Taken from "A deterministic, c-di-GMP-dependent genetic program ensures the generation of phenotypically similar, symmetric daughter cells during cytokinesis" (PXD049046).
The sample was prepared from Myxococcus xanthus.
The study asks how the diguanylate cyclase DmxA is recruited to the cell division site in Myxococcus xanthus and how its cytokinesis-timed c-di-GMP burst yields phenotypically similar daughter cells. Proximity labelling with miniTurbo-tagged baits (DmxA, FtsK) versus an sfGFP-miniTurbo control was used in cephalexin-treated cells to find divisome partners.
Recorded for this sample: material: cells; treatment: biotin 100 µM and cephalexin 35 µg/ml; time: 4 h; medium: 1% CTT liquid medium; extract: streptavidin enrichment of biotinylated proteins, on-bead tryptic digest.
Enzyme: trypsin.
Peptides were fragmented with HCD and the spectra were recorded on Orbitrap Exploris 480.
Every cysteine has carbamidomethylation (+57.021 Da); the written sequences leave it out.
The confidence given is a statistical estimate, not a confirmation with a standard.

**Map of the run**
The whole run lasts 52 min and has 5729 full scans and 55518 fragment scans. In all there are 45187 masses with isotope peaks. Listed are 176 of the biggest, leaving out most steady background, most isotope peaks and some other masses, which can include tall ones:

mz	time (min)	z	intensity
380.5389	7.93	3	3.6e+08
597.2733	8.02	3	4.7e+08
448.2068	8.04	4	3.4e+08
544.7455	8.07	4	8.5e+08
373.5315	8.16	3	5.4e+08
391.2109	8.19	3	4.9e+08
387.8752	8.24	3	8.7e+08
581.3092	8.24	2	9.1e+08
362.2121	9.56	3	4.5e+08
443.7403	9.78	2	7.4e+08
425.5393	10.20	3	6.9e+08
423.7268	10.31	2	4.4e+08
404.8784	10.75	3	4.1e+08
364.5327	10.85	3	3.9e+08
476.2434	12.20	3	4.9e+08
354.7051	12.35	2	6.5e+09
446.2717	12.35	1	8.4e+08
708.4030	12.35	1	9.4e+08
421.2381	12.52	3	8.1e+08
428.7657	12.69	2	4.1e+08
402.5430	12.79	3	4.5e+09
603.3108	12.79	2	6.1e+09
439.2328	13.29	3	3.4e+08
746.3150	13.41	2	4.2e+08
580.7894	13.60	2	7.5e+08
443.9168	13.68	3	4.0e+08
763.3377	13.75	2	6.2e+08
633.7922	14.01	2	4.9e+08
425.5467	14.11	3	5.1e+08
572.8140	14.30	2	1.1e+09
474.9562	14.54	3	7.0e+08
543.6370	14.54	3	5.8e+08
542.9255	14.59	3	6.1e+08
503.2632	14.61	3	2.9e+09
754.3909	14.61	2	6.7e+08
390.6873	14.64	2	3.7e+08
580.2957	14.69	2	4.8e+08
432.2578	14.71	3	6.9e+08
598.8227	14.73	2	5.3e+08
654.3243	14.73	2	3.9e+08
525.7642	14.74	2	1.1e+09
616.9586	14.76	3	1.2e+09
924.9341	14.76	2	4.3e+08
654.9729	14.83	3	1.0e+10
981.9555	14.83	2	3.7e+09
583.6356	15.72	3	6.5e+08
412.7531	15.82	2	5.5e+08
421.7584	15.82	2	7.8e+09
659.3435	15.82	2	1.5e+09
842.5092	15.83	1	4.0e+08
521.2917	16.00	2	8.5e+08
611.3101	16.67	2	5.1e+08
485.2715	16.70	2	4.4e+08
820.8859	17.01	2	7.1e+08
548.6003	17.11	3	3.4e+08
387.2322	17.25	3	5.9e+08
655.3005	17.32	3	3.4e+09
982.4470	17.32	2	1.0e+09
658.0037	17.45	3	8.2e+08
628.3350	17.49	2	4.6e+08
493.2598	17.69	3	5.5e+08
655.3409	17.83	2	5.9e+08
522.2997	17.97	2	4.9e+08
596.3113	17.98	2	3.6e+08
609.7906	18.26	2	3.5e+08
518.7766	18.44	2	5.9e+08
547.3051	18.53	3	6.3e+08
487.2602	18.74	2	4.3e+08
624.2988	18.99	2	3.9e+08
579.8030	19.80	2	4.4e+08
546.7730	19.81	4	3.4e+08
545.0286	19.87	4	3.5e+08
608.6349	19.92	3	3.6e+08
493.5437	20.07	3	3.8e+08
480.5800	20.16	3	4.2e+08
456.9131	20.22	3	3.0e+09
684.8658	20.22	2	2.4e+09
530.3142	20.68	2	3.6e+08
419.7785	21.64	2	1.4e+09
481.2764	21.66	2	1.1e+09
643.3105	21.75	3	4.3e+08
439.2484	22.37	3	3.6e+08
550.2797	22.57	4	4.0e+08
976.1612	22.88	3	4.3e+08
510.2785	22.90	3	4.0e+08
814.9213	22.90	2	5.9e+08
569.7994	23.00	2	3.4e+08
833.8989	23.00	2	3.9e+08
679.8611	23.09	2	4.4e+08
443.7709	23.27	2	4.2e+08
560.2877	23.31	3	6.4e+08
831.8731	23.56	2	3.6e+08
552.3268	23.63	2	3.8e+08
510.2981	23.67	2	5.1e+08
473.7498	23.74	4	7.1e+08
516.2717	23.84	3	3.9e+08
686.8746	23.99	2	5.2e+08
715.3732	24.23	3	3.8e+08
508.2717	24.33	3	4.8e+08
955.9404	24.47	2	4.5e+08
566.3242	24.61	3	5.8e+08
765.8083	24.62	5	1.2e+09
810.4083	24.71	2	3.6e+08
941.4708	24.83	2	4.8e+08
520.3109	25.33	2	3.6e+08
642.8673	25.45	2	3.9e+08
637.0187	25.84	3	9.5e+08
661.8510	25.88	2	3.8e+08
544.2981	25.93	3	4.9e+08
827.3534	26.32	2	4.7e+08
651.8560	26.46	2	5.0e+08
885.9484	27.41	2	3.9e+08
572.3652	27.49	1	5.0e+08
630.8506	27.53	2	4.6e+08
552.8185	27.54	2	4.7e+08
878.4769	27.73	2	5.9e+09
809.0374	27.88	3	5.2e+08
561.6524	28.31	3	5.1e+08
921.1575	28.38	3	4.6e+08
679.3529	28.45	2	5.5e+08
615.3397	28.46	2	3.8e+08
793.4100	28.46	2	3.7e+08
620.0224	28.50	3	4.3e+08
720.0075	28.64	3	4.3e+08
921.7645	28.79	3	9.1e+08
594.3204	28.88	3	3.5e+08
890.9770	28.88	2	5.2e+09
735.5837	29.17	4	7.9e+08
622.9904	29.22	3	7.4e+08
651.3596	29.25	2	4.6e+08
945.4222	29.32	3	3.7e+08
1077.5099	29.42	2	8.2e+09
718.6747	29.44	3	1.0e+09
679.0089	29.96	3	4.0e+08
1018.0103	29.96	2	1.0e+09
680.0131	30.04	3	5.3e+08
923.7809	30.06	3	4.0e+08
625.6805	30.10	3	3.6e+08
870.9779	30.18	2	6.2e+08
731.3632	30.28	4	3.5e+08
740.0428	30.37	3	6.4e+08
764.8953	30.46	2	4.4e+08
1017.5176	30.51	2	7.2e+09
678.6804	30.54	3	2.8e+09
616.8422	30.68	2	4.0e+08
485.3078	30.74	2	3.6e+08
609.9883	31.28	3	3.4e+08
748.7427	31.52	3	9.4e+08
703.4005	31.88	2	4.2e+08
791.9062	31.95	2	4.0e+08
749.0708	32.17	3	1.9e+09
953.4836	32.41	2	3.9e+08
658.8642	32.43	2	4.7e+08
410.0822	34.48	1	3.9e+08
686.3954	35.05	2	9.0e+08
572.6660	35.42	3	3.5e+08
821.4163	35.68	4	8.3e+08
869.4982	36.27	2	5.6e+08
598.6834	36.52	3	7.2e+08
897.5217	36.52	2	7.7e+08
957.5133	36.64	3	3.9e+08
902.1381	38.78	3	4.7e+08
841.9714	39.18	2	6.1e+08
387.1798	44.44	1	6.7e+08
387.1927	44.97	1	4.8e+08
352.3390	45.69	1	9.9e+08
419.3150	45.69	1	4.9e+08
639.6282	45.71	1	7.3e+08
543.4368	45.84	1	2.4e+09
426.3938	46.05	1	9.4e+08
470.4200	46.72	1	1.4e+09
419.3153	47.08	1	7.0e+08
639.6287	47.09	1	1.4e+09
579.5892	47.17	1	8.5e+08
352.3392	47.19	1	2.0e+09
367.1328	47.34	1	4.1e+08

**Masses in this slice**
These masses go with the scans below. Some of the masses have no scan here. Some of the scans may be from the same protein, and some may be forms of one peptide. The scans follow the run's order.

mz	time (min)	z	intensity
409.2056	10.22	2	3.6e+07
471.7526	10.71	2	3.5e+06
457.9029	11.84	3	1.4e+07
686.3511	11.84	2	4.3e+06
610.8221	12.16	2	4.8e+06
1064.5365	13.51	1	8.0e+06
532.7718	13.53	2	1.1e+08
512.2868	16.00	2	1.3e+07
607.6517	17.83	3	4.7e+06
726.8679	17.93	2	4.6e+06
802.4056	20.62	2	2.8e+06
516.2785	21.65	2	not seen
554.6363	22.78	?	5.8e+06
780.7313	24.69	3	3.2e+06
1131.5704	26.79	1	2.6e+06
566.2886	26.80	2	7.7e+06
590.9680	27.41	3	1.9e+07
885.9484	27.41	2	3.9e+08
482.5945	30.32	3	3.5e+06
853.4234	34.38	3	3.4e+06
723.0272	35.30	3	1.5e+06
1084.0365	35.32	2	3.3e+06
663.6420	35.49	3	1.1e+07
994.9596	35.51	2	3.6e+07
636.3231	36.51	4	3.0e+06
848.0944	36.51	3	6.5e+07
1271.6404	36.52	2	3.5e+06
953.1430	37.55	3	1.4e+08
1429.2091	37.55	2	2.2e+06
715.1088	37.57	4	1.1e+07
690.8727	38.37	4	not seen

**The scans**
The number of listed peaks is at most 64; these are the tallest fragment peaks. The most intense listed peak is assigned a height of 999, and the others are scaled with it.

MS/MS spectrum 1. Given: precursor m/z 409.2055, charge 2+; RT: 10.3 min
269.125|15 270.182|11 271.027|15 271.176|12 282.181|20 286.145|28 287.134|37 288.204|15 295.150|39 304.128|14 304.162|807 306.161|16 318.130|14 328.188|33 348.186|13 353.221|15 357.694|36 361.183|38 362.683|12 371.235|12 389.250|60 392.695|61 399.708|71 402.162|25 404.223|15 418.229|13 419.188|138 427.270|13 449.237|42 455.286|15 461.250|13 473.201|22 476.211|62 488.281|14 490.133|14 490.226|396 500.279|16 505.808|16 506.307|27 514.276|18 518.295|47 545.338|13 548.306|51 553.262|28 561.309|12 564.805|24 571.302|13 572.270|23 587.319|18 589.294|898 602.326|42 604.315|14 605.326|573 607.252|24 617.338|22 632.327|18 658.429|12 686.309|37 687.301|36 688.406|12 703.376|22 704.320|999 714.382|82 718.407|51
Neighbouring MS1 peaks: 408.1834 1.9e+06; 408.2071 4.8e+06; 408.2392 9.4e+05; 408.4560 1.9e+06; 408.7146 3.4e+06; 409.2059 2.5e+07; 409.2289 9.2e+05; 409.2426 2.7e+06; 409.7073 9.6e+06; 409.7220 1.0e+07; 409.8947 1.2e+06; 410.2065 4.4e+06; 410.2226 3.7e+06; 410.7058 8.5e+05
Match: IDVADER, probability 99%
Source protein: Biotin/lipoic acid binding domain protein (MXAN_1110, Q1DDA3)
Peak identities:
304.162,y2 +ER
419.188,y3 +D
490.226,y4 +A
589.294,y5 +V
295.150,y5++
704.320,y6 +D
328.188,b3 +IDV
287.134,y2-NH3
402.162,y3-NH3
473.201,y4-NH3
572.270,y5-NH3
286.145,y5-H2O++
686.309,y6-H2O
687.301,y6-NH3
Probable co-eluting peptide: VGIVTSNK, 2+, precursor 409.24. Ions: b3 270.182, y3 348.186, y4 449.237, y5 548.306, y7 718.407

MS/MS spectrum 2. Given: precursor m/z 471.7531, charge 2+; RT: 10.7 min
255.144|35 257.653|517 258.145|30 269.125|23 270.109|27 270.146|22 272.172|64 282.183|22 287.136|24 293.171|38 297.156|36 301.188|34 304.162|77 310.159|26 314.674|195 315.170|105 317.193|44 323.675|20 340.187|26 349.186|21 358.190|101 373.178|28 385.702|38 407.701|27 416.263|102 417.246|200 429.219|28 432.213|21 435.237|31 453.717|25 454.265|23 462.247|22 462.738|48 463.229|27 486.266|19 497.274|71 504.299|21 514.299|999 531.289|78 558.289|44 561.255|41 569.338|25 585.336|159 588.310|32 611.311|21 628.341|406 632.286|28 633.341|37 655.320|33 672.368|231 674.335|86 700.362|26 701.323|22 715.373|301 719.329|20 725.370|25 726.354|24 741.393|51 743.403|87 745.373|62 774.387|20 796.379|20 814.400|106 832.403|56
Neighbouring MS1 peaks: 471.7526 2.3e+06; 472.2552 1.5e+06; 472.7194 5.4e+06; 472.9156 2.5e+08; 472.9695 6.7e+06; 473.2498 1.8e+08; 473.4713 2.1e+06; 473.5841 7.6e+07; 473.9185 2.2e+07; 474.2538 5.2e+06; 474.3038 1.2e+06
Match: AGVSPDVAAR, probability 99%
Source protein: Methylmalonyl-CoA mutase, beta subunit (mutA, Q1DA38)
Peak identities:
317.193,y3 +AAR
416.263,y4 +V
531.289,y5 +D
628.341,y6 +P
314.674,y6++
715.373,y7 +S
358.190,y7++
611.311,y6-NH3
349.186,y7-H2O++
297.156,b4-H2O

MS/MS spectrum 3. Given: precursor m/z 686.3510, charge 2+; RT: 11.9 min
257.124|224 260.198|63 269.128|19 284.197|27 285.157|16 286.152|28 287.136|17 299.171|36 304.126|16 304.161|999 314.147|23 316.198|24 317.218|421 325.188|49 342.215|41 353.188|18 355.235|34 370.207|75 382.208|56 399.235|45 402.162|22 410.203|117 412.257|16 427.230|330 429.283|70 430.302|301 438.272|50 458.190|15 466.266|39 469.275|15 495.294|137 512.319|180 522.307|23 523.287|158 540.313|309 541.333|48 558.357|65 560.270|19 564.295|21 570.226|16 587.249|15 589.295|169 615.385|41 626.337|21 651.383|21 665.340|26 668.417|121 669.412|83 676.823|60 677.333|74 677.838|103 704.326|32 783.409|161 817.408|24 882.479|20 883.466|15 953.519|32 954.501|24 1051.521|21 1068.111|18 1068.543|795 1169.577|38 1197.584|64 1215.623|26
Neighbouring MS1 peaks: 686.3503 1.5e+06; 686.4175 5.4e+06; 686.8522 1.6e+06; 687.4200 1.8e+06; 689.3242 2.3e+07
Against scan 1, the neutral mass is about 554.29 Da heavier. Recurring here: scan 1's y2, y5 and y6. Shifted by that mass: that scan's b3 to 882.479 (b8 here).
Match: GQVNRIDVADER, probability 99%
Source protein: Biotin/lipoic acid binding domain protein (MXAN_1110, Q1DDA3)
Peak identities:
304.161,y2 +ER
589.295,y5 +VAD
704.326,y6 +D
817.408,y7 +I
285.157,b3 +GQV
783.409,b7
882.479,b8 +V
953.519,b9 +A
1068.543,b10 +D
1197.584,b11 +E
286.152,y2-H2O
287.136,y2-NH3
402.162,y3-NH3
1169.577,y10-NH3
1051.521,b10-NH3
677.838,precursor-NH3++

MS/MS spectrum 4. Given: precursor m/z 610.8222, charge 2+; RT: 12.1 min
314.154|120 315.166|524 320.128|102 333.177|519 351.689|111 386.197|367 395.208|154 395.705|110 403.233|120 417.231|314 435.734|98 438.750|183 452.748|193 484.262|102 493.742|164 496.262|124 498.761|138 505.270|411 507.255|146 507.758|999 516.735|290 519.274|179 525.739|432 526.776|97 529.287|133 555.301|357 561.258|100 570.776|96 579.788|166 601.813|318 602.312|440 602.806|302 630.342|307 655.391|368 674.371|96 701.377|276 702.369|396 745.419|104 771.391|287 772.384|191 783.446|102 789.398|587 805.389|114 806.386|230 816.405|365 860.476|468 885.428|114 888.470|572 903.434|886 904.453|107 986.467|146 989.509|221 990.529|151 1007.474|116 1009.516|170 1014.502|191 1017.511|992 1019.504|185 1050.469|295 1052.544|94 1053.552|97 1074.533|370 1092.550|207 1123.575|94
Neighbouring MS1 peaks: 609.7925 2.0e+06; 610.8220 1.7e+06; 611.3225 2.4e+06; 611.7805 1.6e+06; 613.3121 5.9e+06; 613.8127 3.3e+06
Match: RAANAAFSVEGK, probability 99%
Source protein: Biotin/lipoic acid binding domain protein (MXAN_1110, Q1DDA3)
Peak identities:
333.177,y3 +EGK
519.274,y5 +SV
484.262,b5
555.301,b6 +A
702.369,b7 +F
351.689,b7++
789.398,b8 +S
395.208,b8++
888.470,b9 +V
1017.511,b10 +E
1074.533,b11 +G
315.166,y3-H2O
395.705,y8-H2O++
904.453,y9-H2O
771.391,b8-H2O
386.197,b8-H2O++
435.734,b9-H2O++
674.371,a7
860.476,a9
601.813,precursor-H2O++
602.312,precursor-NH3++

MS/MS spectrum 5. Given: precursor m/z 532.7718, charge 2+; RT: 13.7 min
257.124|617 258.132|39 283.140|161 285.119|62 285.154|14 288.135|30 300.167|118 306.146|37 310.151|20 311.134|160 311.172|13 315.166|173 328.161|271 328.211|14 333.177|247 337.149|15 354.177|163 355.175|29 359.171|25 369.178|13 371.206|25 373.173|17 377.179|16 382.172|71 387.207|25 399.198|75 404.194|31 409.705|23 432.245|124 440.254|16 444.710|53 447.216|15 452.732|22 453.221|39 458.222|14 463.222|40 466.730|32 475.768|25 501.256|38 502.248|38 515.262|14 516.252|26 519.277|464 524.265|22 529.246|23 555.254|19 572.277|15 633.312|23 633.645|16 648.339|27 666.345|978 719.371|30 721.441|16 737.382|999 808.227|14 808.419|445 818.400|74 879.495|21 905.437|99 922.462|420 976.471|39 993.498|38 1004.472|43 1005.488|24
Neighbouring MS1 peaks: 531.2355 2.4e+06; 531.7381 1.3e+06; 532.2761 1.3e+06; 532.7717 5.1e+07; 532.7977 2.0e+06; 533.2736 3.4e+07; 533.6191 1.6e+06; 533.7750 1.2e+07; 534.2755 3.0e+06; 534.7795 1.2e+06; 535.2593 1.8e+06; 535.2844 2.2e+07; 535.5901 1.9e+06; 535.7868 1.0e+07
Relative to scan 4, this peptide measures about 156.10 Da lighter. The peaks in common include that scan's y3 and y5. Shifted by that mass: that scan's b5 to 328.161 (b4 here), b6 to 399.198 (b5 here).
Match: AANAAFSVEGK, probability 99%
Source protein: Biotin/lipoic acid binding domain protein (MXAN_1110, Q1DDA3)
Peak identities:
333.177,y3 +EGK
432.245,y4 +V
519.277,y5 +S
666.345,y6 +F
737.382,y7 +A
808.419,y8 +A
922.462,y9 +N
993.498,y10 +A
257.124,b3 +AAN
328.161,b4 +A
399.198,b5 +A
315.166,y3-H2O
502.248,y5-NH3
648.339,y6-H2O
719.371,y7-H2O
905.437,y9-NH3
452.732,y9-H2O++
453.221,y9-NH3++
976.471,y10-NH3
310.151,b4-H2O
311.134,b4-NH3
382.172,b5-NH3
300.167,a4
371.206,a5
288.135,internal AFS-H2O
306.146,internal AFS
373.173,internal SVEG
377.179,internal AAFS
404.194,internal NAAF
463.222,internal FSVE

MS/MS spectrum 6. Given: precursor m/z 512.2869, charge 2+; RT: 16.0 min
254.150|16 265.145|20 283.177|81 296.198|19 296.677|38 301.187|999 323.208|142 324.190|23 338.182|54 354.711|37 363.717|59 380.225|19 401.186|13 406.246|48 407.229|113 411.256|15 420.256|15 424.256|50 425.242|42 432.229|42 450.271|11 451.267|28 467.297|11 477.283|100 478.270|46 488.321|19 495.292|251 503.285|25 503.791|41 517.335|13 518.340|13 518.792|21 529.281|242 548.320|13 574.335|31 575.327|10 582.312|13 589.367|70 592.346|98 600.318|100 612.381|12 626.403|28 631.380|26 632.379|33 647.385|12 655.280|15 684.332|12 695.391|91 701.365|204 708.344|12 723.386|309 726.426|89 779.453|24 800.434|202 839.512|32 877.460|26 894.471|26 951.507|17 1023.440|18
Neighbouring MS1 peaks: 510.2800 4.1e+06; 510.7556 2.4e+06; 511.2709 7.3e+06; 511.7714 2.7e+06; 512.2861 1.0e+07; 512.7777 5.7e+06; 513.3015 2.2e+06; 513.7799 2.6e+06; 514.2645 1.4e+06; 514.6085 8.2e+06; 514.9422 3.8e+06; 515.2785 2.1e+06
Match: unidentified

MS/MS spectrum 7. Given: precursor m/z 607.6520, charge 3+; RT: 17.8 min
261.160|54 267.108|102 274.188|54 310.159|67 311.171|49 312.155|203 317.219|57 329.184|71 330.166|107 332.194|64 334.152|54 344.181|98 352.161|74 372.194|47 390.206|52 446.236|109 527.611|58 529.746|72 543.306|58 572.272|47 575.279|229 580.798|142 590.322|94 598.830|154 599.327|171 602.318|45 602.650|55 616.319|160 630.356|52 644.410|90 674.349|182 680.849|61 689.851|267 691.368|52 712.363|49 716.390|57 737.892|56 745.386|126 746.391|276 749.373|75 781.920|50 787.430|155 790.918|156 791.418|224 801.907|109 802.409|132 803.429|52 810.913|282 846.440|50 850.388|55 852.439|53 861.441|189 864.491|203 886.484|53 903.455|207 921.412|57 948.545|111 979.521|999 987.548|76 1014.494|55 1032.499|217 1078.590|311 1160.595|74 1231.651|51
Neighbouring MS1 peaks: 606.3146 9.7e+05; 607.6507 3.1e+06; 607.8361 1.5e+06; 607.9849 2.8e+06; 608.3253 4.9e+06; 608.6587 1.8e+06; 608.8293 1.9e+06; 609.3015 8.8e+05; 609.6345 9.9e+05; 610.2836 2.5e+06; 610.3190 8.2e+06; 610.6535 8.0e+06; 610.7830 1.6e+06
Match: VTELFAKEGTAVENNAK, probability 99%
Source protein: Biotin/lipoic acid binding domain protein (MXAN_1110, Q1DDA3)
Peak identities:
332.194,y3 +NAK
446.236,y4 +N
575.279,y5 +E
674.349,y6 +V
745.386,y7 +A
846.440,y8 +T
903.455,y9 +G
1032.499,y10 +E
1160.595,y11 +K
580.798,y11++
616.319,y12++ +A
689.851,y13++ +F
746.391,y14++ +L
810.913,y15++ +E
861.441,y16++ +T
330.166,b3 +VTE
590.322,b5 +LF
802.409,b15++
1014.494,y10-H2O
680.849,y13-H2O++
801.907,y15-H2O++
852.439,y16-H2O++
312.155,b3-H2O
261.160,internal LF
311.171,internal AKE-H2O
329.184,internal AKE
344.181,internal TEL
372.194,internal ELF-H2O
390.206,internal ELF

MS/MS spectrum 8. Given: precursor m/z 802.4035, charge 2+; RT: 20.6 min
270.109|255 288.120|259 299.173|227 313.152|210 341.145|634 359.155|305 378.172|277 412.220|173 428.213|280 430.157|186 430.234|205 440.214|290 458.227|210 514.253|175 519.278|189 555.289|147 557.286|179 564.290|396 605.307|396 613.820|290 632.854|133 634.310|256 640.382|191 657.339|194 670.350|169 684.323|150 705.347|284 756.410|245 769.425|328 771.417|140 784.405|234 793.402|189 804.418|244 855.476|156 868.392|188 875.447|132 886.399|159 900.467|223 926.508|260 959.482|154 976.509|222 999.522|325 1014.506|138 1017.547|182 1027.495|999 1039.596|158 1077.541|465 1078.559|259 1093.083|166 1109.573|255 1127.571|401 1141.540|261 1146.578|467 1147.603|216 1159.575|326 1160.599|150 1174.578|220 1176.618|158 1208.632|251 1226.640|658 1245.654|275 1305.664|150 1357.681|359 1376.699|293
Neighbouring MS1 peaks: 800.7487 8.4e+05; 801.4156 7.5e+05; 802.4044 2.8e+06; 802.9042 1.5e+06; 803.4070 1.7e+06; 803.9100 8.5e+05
Match: EGTAVENNAKLVMVE, probability 99%
Source protein: Biotin/lipoic acid binding domain protein (MXAN_1110, Q1DDA3)
Peak identities:
378.172,y3 +MVE
1017.547,y9
1146.578,y10 +E
1245.654,y11 +V
288.120,b3 +EGT
359.155,b4 +A
458.227,b5 +V
886.399,b9
1127.571,b11 +KL
564.290,b11++
1226.640,b12 +V
613.820,b12++
1357.681,b13 +M
999.522,y9-H2O
270.109,b3-H2O
341.145,b4-H2O
440.214,b5-H2O
868.392,b9-H2O
1109.573,b11-H2O
555.289,b11-H2O++
1208.632,b12-H2O
605.307,b12-NH3++
430.234,a5
793.402,precursor-H2O++

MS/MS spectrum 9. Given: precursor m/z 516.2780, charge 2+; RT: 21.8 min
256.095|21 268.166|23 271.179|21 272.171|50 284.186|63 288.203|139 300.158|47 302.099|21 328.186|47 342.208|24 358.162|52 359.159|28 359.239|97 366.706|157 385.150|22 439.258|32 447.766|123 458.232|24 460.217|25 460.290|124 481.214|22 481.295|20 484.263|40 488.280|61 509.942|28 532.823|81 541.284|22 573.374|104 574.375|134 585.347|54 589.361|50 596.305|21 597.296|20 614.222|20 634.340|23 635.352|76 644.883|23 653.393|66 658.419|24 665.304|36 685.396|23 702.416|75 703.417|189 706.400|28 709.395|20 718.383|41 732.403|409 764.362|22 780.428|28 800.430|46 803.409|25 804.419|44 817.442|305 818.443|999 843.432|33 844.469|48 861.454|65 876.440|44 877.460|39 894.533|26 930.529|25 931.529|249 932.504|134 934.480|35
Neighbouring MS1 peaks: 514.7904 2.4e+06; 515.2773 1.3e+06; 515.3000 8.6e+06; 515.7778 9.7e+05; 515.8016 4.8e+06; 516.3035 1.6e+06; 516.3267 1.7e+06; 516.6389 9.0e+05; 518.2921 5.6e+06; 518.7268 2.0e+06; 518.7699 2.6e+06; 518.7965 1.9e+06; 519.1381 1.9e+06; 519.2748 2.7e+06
Match: VAEPFEALR, probability 99%
Source protein: Methylmalonyl-CoA mutase, beta subunit (mutA, Q1DA38)
Peak identities:
288.203,y2 +LR
359.239,y3 +A
488.280,y4 +E
635.352,y5 +F
732.403,y6 +P
366.706,y6++
861.454,y7 +E
300.158,b3 +VAE
271.179,y2-NH3
342.208,y3-NH3
843.432,y7-H2O
458.232,y8-NH3++
Probable co-eluting peptide: VLDELTLAR, 2+, precursor 515.30. Ions: b3 328.186, y4 460.290, y5 573.374, y6 702.416, y7 817.442, y8 930.529

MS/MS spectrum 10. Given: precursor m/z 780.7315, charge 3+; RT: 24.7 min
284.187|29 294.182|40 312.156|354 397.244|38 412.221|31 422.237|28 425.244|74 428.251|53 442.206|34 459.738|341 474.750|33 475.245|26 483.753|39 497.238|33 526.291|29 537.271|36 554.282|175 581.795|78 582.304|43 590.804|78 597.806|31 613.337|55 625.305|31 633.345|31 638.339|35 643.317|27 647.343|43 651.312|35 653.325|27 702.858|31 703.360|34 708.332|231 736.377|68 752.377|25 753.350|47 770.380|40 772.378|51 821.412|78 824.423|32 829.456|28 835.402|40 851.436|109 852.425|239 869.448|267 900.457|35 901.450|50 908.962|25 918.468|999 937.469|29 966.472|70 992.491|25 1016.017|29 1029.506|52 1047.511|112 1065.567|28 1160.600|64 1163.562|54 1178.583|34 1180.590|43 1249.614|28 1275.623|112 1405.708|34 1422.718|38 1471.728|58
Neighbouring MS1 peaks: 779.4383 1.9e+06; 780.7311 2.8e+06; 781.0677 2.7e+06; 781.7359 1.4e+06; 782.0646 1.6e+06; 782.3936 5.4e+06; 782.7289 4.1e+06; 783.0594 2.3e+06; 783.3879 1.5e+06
Match: QQGQKEAVPVDLEPLGNDQFK, probability 99%
Source protein: Biotin/lipoic acid binding domain protein (MXAN_1110, Q1DDA3)
Peak identities:
294.182,y2 +FK
422.237,y3 +Q
537.271,y4 +D
651.312,y5 +N
708.332,y6 +G
821.412,y7 +L
918.468,y8 +P
459.738,y8++
1047.511,y9 +E
1160.600,y10 +L
1275.623,y11 +D
1471.728,y13 +PV
736.377,y13++
442.206,b4
770.380,b7 +KEA
869.448,b8 +V
483.753,b9++ +P
1065.567,b10 +V
1180.590,b11 +D
590.804,b11++
647.343,b12++ +L
1422.718,b13 +E
900.457,y8-H2O
901.450,y8-NH3
1029.506,y9-H2O
752.377,b7-H2O
753.350,b7-NH3
851.436,b8-H2O
852.425,b8-NH3
474.750,b9-H2O++
475.245,b9-NH3++
1163.562,b11-NH3
581.795,b11-H2O++
638.339,b12-H2O++
1405.708,b13-NH3
702.858,b13-H2O++
703.360,b13-NH3++
312.156,internal PVD
428.251,internal KEAV
497.238,internal PLGND
554.282,internal PVDLE

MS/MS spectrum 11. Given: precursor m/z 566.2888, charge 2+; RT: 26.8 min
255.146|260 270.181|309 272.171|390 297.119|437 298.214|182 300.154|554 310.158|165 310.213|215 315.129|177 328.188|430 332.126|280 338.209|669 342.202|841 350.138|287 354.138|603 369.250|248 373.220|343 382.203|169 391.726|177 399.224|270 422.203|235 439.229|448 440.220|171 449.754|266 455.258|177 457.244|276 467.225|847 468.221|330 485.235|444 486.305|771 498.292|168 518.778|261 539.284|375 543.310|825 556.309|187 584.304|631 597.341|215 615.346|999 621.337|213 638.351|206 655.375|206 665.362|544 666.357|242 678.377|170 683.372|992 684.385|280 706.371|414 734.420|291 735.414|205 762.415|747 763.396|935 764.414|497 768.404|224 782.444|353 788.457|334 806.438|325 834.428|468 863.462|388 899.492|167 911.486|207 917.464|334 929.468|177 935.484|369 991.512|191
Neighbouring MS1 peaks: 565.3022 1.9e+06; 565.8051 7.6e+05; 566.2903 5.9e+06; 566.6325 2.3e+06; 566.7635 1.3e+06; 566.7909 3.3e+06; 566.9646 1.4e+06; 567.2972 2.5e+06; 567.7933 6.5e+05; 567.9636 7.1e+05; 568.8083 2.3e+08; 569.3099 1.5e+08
Match: EGQGLVVVEAM, probability 99%
Source protein: Biotin/lipoic acid binding domain protein (MXAN_1110, Q1DDA3)
Peak identities:
350.138,y3 +EAM
315.129,b3 +EGQ
485.235,b5 +GL
584.304,b6 +V
683.372,b7 +V
782.444,b8 +V
911.486,b9 +E
332.126,y3-H2O
297.119,b3-H2O
354.138,b4-H2O
467.225,b5-H2O
665.362,b7-H2O
457.244,a5
556.309,a6
655.375,a7
270.181,internal GLV
298.214,internal VVV
300.154,internal VEA
328.188,internal VVE
369.250,internal GLVV
399.224,internal VVEA

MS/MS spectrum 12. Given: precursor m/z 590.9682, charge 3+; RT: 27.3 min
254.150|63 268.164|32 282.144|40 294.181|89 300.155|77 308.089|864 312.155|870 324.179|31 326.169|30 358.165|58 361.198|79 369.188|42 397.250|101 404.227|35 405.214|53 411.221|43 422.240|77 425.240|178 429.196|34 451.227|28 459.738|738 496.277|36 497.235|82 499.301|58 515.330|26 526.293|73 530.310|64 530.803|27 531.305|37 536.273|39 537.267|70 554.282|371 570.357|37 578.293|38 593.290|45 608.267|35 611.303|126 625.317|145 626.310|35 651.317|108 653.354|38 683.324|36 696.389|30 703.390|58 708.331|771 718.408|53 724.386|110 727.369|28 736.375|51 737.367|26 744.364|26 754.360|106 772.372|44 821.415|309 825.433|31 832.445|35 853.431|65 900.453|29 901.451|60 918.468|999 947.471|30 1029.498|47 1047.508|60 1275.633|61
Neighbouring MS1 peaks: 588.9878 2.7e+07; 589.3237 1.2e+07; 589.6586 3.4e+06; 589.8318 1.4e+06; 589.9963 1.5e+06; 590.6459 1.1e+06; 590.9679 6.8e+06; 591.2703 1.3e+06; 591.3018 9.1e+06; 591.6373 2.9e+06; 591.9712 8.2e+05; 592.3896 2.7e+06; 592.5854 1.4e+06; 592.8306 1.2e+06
Against scan 10, the neutral mass is about 569.29 Da lighter. Recurring here: scan 10's y4, y6, y7, y8, y8++, y9, y11 and y13++. Shifted by that mass: scan 10's b8 to 300.155 (b3 here), b10 to 496.277 (b5 here), b11 to 611.303 (b6 here), b13 to 853.431 (b8 here).
Match: EAVPVDLEPLGNDQFK, probability 99%
Source protein: Biotin/lipoic acid binding domain protein (MXAN_1110, Q1DDA3)
Peak identities:
294.181,y2 +FK
422.240,y3 +Q
537.267,y4 +D
708.331,y6 +GN
821.415,y7 +L
918.468,y8 +P
459.738,y8++
1047.508,y9 +E
1275.633,y11 +DL
736.375,y13++ +PV
300.155,b3 +EAV
496.277,b5 +PV
611.303,b6 +D
724.386,b7 +L
853.431,b8 +E
404.227,y3-H2O
405.214,y3-NH3
900.453,y8-H2O
451.227,y8-NH3++
1029.498,y9-H2O
727.369,y13-H2O++
282.144,b3-H2O
593.290,b6-H2O
696.389,a7
825.433,a8
268.164,internal AVP
312.155,internal PVD
411.221,internal VPVD
425.240,internal PVDL
497.235,internal PLGND
554.282,internal PVDLE

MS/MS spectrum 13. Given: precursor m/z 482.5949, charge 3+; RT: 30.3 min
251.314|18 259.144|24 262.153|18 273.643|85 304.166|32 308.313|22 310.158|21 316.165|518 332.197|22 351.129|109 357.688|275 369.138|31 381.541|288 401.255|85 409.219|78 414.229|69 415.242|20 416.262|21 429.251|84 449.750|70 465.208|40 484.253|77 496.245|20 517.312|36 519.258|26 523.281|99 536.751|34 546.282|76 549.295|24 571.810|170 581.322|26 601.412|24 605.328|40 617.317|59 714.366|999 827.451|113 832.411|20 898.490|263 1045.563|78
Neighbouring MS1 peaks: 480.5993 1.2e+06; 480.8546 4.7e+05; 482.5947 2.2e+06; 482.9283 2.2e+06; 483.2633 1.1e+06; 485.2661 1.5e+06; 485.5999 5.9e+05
Match: FGVPFALPAHSFR, probability 99%
Source protein: Sugar transferase (BHS09_37140, A0AAE6G7Q5)
Peak identities:
409.219,y3 +SFR
546.282,y4 +H
273.643,y4++
617.317,y5 +A
714.366,y6 +P
357.688,y6++
827.451,y7 +L
414.229,y7++
898.490,y8 +A
449.750,y8++
1045.563,y9 +F
523.281,y9++
571.810,y10++ +P
381.541,y10+++
304.166,b3 +FGV
316.165,internal PFA
332.197,internal FAL
429.251,internal PFAL

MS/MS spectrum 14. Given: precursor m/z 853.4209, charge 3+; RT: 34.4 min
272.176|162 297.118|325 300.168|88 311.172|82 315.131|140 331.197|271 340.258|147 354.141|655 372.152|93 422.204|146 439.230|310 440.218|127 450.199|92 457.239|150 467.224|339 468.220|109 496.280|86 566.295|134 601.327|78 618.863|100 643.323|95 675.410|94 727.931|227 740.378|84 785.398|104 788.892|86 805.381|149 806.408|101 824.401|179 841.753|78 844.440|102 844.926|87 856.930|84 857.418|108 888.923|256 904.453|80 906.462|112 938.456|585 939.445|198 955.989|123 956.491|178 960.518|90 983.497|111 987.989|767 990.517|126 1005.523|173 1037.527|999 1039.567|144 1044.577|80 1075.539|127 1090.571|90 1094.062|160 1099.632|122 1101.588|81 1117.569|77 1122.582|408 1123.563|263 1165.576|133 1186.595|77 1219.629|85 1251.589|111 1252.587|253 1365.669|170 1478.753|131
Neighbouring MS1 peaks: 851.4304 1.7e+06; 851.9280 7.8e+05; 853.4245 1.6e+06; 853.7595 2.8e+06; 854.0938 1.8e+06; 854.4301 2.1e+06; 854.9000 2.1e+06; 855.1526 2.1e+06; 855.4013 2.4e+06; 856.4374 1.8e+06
Match: EGQGLVVVEAM[Oxidation]K[Biotin]MENELKSPK, probability 65% or EGQGLVVVEAMK[Biotin]M[Oxidation]ENELKSPK, probability 10% or EGQGLVVVEAMKM[Oxidation]ENELKSPK[Biotin], probability 5%
Source protein: Biotin/lipoic acid binding domain protein (MXAN_1110, Q1DDA3), if the peptide is right
Peak identities under the best match:
331.197,y3 +SPK
1075.539,y9
788.892,y11++ +M[Oxidation]K[Biotin]
824.401,y12++ +A
888.923,y13++ +E
938.456,y14++ +V
987.989,y15++ +V
1037.527,y16++ +V
1094.062,y17++ +L
1122.582,y18++ +G
1186.595,y19++ +Q
315.131,b3 +EGQ
372.152,b4 +G
906.462,y14-CH4SO++
955.989,y15-CH4SO++
1005.523,y16-CH4SO++
297.118,b3-H2O
354.141,b4-H2O
467.224,b5-H2O
566.295,b6-H2O
956.491,y15-CH4SO++ M+1

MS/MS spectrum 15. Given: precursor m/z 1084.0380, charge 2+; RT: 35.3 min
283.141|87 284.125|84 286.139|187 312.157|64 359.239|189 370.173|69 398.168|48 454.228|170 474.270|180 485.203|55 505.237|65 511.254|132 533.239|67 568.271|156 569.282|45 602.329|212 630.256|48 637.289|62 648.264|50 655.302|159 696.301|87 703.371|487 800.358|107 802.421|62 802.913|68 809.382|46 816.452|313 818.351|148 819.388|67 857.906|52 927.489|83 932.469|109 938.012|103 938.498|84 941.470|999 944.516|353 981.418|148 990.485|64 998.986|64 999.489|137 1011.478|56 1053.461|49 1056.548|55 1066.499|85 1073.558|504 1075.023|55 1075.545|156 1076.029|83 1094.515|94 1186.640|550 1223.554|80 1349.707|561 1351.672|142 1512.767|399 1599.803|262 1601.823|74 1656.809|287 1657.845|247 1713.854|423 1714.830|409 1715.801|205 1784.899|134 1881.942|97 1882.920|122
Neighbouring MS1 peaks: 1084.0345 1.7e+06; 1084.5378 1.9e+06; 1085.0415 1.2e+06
Match: VADPAGGSYYLEQLTQDIAR, probability 99%
Source protein: Methylmalonyl-CoA mutase, beta subunit (mutA, Q1DA38)
Peak identities:
359.239,y3 +IAR
474.270,y4 +D
602.329,y5 +Q
703.371,y6 +T
816.452,y7 +L
944.516,y8 +Q
1073.558,y9 +E
1186.640,y10 +L
1349.707,y11 +Y
1512.767,y12 +Y
1599.803,y13 +S
1656.809,y14 +G
1713.854,y15 +G
1784.899,y16 +A
1881.942,y17 +P
941.470,y17++
998.986,y18++ +D
286.139,b3 +VAD
454.228,b5 +PA
511.254,b6 +G
568.271,b7 +G
655.302,b8 +S
981.418,b10 +YY
1094.515,b11 +L
1223.554,b12 +E
927.489,y8-NH3
1056.548,y9-NH3
932.469,y17-H2O++
990.485,y18-NH3++
637.289,b8-H2O
800.358,b9-H2O
1075.023,precursor-H2O++
283.141,internal PAGG
284.125,internal ADP
370.173,internal PAGGS
533.239,internal PAGGSY
999.489,y18++ M+1

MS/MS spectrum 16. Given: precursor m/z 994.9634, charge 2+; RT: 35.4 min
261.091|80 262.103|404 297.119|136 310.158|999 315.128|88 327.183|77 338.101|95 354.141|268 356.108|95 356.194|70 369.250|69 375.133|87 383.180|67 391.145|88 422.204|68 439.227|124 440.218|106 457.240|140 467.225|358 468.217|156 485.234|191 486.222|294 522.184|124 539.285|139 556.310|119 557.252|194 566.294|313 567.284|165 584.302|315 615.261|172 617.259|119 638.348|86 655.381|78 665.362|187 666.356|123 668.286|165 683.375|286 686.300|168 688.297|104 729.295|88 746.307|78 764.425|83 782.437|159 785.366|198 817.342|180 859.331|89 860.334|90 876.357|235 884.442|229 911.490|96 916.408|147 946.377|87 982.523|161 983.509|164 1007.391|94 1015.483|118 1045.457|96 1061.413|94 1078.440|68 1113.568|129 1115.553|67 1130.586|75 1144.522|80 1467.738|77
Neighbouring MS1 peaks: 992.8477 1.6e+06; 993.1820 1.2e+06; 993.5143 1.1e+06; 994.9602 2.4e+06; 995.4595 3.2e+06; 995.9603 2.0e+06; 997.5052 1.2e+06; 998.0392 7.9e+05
Relative to scan 11, this peptide measures about 857.35 Da heavier. The peaks in common include that scan's b3, b5, b6, b7, b8 and b9.
Match: EGQGLVVVEAMK[Biotin]MENE, probability 90%
Source protein: Biotin/lipoic acid binding domain protein (MXAN_1110, Q1DDA3)
Peak identities:
262.103,y2 +NE
391.145,y3 +E
522.184,y4 +M
876.357,y5 +K[Biotin]
1007.391,y6 +M
1078.440,y7 +A
315.128,b3 +EGQ
485.234,b5 +GL
584.302,b6 +V
683.375,b7 +V
782.437,b8 +V
911.490,b9 +E
982.523,b10 +A
1113.568,b11 +M
1467.738,b12 +K[Biotin]
859.331,y5-NH3
1061.413,y7-NH3
297.119,b3-H2O
354.141,b4-H2O
467.225,b5-H2O
468.217,b5-NH3
566.294,b6-H2O
567.284,b6-NH3
665.362,b7-H2O
666.356,b7-NH3
764.425,b8-H2O
457.240,a5
556.310,a6
655.381,a7
261.091,internal ME
356.194,internal GQGL
369.250,internal GLVV
375.133,internal MEN
486.222,internal MK[Biotin]
557.252,internal AMK[Biotin]
615.261,internal K[Biotin]ME
617.259,internal MK[Biotin]M
686.300,internal EAMK[Biotin]
688.297,internal AMK[Biotin]M
746.307,internal MK[Biotin]ME
860.334,y5-NH3 M+1

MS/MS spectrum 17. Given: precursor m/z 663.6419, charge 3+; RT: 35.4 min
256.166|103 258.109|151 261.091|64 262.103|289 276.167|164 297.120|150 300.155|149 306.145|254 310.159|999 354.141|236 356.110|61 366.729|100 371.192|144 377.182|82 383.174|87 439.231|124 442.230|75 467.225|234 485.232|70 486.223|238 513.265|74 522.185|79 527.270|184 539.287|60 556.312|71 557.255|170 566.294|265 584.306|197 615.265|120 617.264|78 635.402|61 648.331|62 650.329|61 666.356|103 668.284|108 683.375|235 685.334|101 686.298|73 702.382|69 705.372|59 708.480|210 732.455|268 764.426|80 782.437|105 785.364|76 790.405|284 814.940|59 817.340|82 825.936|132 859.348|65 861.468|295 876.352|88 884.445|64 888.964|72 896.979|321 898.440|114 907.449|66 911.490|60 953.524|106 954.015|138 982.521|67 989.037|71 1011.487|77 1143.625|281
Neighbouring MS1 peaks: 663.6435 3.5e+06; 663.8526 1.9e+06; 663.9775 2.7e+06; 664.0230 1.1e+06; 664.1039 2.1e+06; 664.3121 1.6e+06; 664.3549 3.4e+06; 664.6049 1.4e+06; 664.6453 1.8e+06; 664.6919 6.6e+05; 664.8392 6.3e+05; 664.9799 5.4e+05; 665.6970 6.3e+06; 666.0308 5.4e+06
The same neutral mass as scan 16, at another charge and at about the same time. Recurring here: scan 16's b6, b7, b8, b9, b10, y2, y4 and y5.
Match: EGQGLVVVEAMK[Biotin]MENE, probability 90%
Source protein: Biotin/lipoic acid binding domain protein (MXAN_1110, Q1DDA3)
Peak identities:
262.103,y2 +NE
522.185,y4 +ME
876.352,y5 +K[Biotin]
485.232,b5
584.306,b6 +V
683.375,b7 +V
782.437,b8 +V
911.490,b9 +E
982.521,b10 +A
859.348,y5-NH3
297.120,b3-H2O
354.141,b4-H2O
467.225,b5-H2O
566.294,b6-H2O
666.356,b7-NH3
764.426,b8-H2O
556.312,a6
300.155,internal VEA
557.255,internal AMK[Biotin]
615.265,internal K[Biotin]ME
617.264,internal MK[Biotin]M
686.298,internal EAMK[Biotin]

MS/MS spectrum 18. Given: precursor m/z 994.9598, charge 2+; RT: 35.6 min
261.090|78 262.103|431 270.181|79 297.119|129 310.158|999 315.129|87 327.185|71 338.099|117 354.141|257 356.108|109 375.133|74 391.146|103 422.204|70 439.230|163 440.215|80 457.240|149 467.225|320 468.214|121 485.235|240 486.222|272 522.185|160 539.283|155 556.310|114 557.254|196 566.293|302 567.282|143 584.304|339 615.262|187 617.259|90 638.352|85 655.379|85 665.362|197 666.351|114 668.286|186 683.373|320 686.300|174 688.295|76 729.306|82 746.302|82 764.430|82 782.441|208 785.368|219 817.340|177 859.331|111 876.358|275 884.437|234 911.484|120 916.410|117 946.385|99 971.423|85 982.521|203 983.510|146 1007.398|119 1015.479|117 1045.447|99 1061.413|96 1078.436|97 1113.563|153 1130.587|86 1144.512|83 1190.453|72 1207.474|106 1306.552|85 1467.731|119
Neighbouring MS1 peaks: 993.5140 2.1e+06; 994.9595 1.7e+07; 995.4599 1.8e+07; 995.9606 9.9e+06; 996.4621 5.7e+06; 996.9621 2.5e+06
Same neutral mass as scan 17, at another charge and at about the same time. Shared peaks include that scan's b6, b7, b8, b9, b10, y2, y4 and y5.
Match: EGQGLVVVEAMK[Biotin]MENE, probability 90%
Source protein: Biotin/lipoic acid binding domain protein (MXAN_1110, Q1DDA3)
Peak identities:
262.103,y2 +NE
391.146,y3 +E
522.185,y4 +M
876.358,y5 +K[Biotin]
1007.398,y6 +M
1078.436,y7 +A
1207.474,y8 +E
1306.552,y9 +V
315.129,b3 +EGQ
485.235,b5 +GL
584.304,b6 +V
683.373,b7 +V
782.441,b8 +V
911.484,b9 +E
982.521,b10 +A
1113.563,b11 +M
1467.731,b12 +K[Biotin]
859.331,y5-NH3
1061.413,y7-NH3
1190.453,y8-NH3
297.119,b3-H2O
354.141,b4-H2O
467.225,b5-H2O
566.293,b6-H2O
567.282,b6-NH3
665.362,b7-H2O
666.351,b7-NH3
764.430,b8-H2O
457.240,a5
556.310,a6
655.379,a7
261.090,internal ME
270.181,internal GLV
375.133,internal MEN
486.222,internal MK[Biotin]
557.254,internal AMK[Biotin]
615.262,internal K[Biotin]ME
617.259,internal MK[Biotin]M
686.300,internal EAMK[Biotin]
688.295,internal AMK[Biotin]M
729.306,internal K[Biotin]MEN
746.302,internal MK[Biotin]ME

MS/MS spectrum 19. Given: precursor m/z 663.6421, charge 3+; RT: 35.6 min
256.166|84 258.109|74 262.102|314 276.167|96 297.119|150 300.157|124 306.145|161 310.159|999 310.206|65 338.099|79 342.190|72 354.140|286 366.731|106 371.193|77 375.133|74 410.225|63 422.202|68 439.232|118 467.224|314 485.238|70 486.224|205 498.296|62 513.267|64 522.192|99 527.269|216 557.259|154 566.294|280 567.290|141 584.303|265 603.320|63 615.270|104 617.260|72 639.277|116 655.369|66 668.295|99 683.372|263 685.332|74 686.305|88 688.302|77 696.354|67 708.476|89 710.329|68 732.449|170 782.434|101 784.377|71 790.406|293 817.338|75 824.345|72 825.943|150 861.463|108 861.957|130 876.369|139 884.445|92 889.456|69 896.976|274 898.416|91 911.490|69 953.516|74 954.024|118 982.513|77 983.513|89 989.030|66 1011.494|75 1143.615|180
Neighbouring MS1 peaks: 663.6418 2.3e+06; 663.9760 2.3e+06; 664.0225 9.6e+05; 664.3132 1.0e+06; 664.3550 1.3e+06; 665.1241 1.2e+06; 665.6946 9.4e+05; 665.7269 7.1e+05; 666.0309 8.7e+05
The same neutral mass as scan 18, in a different charge state and at about the same time. Shared peaks include scan 18's b6, b7, b8, b9, b10, y2, y4 and y5.
Match: EGQGLVVVEAMK[Biotin]MENE, probability 90%
Source protein: Biotin/lipoic acid binding domain protein (MXAN_1110, Q1DDA3)
Peak identities:
262.102,y2 +NE
522.192,y4 +ME
876.369,y5 +K[Biotin]
485.238,b5
584.303,b6 +V
683.372,b7 +V
782.434,b8 +V
911.490,b9 +E
982.513,b10 +A
297.119,b3-H2O
354.140,b4-H2O
467.224,b5-H2O
566.294,b6-H2O
300.157,internal VEA
375.133,internal MEN
557.259,internal AMK[Biotin]
617.260,internal MK[Biotin]M
688.302,internal AMK[Biotin]M
983.513,b10 M+1

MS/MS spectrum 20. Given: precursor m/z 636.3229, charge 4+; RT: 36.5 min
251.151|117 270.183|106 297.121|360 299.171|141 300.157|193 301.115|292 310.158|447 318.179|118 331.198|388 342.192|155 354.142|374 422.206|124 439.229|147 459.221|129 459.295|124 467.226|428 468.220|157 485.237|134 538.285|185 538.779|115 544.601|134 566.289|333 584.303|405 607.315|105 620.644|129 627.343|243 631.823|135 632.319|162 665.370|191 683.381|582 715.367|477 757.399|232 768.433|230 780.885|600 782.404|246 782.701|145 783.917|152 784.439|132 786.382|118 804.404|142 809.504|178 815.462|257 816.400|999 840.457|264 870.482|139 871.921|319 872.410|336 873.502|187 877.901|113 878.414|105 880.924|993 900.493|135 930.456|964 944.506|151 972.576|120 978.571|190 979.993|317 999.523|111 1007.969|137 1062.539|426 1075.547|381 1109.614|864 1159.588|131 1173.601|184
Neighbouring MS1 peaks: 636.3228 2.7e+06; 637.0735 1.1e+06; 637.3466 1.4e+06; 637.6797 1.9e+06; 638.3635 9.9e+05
Compared with scan 16, the neutral mass is about 553.35 Da heavier. Recurring here: scan 16's b5, b6 and b7. Moved by the same mass: scan 16's y2 to 815.462 (y7 here), y3 to 944.506 (y8 here), y4 to 1075.547 (y9 here).
Match: EGQGLVVVEAMK[Biotin]MENELKSPK, probability 90%
Source protein: Biotin/lipoic acid binding domain protein (MXAN_1110, Q1DDA3)
Peak identities:
331.198,y3 +SPK
459.295,y4 +K
815.462,y7 +NEL
944.506,y8 +E
1075.547,y9 +M
538.285,y9++
715.367,y10++ +K[Biotin]
780.885,y11++ +M
816.400,y12++ +A
544.601,y12+++
880.924,y13++ +E
930.456,y14++ +V
620.644,y14+++
979.993,y15++ +V
485.237,b5
584.303,b6 +V
683.381,b7 +V
871.921,y13-H2O++
872.410,y13-NH3++
297.121,b3-H2O
354.142,b4-H2O
467.226,b5-H2O
566.289,b6-H2O
665.370,b7-H2O
631.823,precursor-H2O++++
270.183,internal GLV
299.171,internal QGL
300.157,internal VEA

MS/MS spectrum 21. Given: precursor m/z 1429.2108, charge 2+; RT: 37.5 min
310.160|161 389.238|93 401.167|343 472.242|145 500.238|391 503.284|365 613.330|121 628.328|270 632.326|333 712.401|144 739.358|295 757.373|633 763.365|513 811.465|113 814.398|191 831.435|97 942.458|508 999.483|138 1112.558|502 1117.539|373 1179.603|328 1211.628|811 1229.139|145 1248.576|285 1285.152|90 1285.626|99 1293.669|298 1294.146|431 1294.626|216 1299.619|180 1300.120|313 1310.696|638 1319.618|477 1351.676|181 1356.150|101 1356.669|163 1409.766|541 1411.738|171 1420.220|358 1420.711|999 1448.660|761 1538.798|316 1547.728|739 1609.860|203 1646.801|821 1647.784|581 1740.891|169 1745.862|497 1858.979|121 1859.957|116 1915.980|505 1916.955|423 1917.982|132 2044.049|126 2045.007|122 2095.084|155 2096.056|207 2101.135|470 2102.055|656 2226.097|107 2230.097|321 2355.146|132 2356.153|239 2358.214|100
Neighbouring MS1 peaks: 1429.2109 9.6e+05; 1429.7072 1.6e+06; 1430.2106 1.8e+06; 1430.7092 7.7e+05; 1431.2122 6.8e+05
Match: VGDEVKEGQGLVVVEAMK[Biotin]MENELK, probability 90%
Source protein: Biotin/lipoic acid binding domain protein (MXAN_1110, Q1DDA3)
Peak identities:
389.238,y3 +ELK
503.284,y4 +N
632.326,y5 +E
763.365,y6 +M
1117.539,y7 +K[Biotin]
1248.576,y8 +M
1319.618,y9 +A
1448.660,y10 +E
1547.728,y11 +V
1646.801,y12 +V
1745.862,y13 +V
1858.979,y14 +L
1915.980,y15 +G
2044.049,y16 +Q
2230.097,y18 +EG
2358.214,y19 +K
1179.603,y19++
1229.139,y20++ +V
1293.669,y21++ +E
401.167,b4
500.238,b5 +V
628.328,b6 +K
757.373,b7 +E
814.398,b8 +G
942.458,b9 +Q
999.483,b10 +G
1112.558,b11 +L
1211.628,b12 +V
1310.696,b13 +V
1409.766,b14 +V
1538.798,b15 +E
1609.860,b16 +A
1740.891,b17 +M
2095.084,b18 +K[Biotin]
2226.097,b19 +M
2355.146,b20 +E
1299.619,b22++ +NE
1356.150,b23++ +L
1285.152,y21-NH3++
739.358,b7-H2O
472.242,a5
1420.220,precursor-H2O++
1420.711,precursor-NH3++
1300.120,b22++ M+1
2356.153,b20 M+1

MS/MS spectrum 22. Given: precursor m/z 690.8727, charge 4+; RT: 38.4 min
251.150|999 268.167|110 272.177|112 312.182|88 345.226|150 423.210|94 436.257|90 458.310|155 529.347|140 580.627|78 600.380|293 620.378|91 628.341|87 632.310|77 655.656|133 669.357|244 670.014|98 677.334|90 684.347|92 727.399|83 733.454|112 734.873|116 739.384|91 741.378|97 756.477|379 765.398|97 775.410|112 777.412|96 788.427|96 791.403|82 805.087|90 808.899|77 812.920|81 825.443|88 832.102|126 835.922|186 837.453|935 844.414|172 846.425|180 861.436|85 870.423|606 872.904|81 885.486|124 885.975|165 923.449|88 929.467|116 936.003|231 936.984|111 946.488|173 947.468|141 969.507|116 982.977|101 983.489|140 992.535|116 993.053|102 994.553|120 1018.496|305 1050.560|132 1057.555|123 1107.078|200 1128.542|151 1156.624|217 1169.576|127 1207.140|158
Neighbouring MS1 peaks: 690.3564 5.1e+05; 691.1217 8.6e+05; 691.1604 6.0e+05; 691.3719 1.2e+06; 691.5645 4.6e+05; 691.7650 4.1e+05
Match: HIPTVNDITTEDRELVGHLFIAAAK, probability 90%
Source protein: HIT domain protein (MXAN_6566, Q1CY35)
Peak identities:
620.378,y6
733.454,y7 +L
885.486,y16++
936.003,y17++ +T
992.535,y18++ +I
1107.078,y20++ +ND
1156.624,y21++ +V
1207.140,y22++ +T
805.087,y22+++
837.453,y23+++ +P
251.150,b2 +HI
936.984,b17-H2O++

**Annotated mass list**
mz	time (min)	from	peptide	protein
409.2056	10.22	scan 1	IDVADER	Biotin/lipoic acid binding domain protein (Q1DDA3)
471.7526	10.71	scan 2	AGVSPDVAAR	mutA
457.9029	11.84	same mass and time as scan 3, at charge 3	GQVNRIDVADER	Biotin/lipoic acid binding domain protein (Q1DDA3)
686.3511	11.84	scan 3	GQVNRIDVADER	Biotin/lipoic acid binding domain protein (Q1DDA3)
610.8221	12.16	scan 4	RAANAAFSVEGK	Biotin/lipoic acid binding domain protein (Q1DDA3)
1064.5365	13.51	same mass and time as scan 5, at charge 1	AANAAFSVEGK	Biotin/lipoic acid binding domain protein (Q1DDA3)
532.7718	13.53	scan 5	AANAAFSVEGK	Biotin/lipoic acid binding domain protein (Q1DDA3)
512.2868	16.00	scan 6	unassigned	-
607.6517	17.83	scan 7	VTELFAKEGTAVENNAK	Biotin/lipoic acid binding domain protein (Q1DDA3)
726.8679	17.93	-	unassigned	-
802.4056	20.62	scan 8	EGTAVENNAKLVMVE	Biotin/lipoic acid binding domain protein (Q1DDA3)
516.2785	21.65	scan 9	VAEPFEALR	mutA
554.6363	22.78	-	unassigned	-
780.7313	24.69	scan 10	QQGQKEAVPVDLEPLGNDQFK	Biotin/lipoic acid binding domain protein (Q1DDA3)
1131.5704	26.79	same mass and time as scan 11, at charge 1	EGQGLVVVEAM	Biotin/lipoic acid binding domain protein (Q1DDA3)
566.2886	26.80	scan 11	EGQGLVVVEAM	Biotin/lipoic acid binding domain protein (Q1DDA3)
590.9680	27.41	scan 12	EAVPVDLEPLGNDQFK	Biotin/lipoic acid binding domain protein (Q1DDA3)
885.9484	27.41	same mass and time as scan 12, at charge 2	EAVPVDLEPLGNDQFK	Biotin/lipoic acid binding domain protein (Q1DDA3)
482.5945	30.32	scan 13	FGVPFALPAHSFR	Sugar transferase (A0AAE6G7Q5)
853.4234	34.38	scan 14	EGQGLVVVEAM[Oxidation]K[Biotin]MENELKSPK (uncertain)	Biotin/lipoic acid binding domain protein (Q1DDA3), if the peptide is right
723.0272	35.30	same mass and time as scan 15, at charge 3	VADPAGGSYYLEQLTQDIAR	mutA
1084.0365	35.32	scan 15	VADPAGGSYYLEQLTQDIAR	mutA
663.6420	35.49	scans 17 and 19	EGQGLVVVEAMK[Biotin]MENE	Biotin/lipoic acid binding domain protein (Q1DDA3)
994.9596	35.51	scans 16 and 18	EGQGLVVVEAMK[Biotin]MENE	Biotin/lipoic acid binding domain protein (Q1DDA3)
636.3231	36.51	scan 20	EGQGLVVVEAMK[Biotin]MENELKSPK	Biotin/lipoic acid binding domain protein (Q1DDA3)
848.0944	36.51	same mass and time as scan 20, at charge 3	EGQGLVVVEAMK[Biotin]MENELKSPK	Biotin/lipoic acid binding domain protein (Q1DDA3)
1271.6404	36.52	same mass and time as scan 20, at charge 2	EGQGLVVVEAMK[Biotin]MENELKSPK	Biotin/lipoic acid binding domain protein (Q1DDA3)
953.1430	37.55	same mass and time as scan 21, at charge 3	VGDEVKEGQGLVVVEAMK[Biotin]MENELK	Biotin/lipoic acid binding domain protein (Q1DDA3)
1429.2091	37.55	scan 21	VGDEVKEGQGLVVVEAMK[Biotin]MENELK	Biotin/lipoic acid binding domain protein (Q1DDA3)
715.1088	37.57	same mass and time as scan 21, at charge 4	VGDEVKEGQGLVVVEAMK[Biotin]MENELK	Biotin/lipoic acid binding domain protein (Q1DDA3)
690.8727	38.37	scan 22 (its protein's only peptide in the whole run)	HIPTVNDITTEDRELVGHLFIAAAK	HIT domain protein (Q1CY35) (rests on one peptide)

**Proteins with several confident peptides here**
- Scans 1, 3, 4, 5, 7, 8, 10, 11, 12, 16, 17, 18, 19, 20 and 21: 12 peptides of Biotin/lipoic acid binding domain protein (MXAN_1110, Q1DDA3). These scans cover residues 7-27, 73-84, 89-100, 118-144 and 148-169 of its 169 residues. Scan 14 may belong here too.
- Scans 2, 9 and 15: 3 peptides of Methylmalonyl-CoA mutase, beta subunit (mutA, Q1DA38). These scans cover residues 250-259, 375-394 and 479-487 of its 626 residues.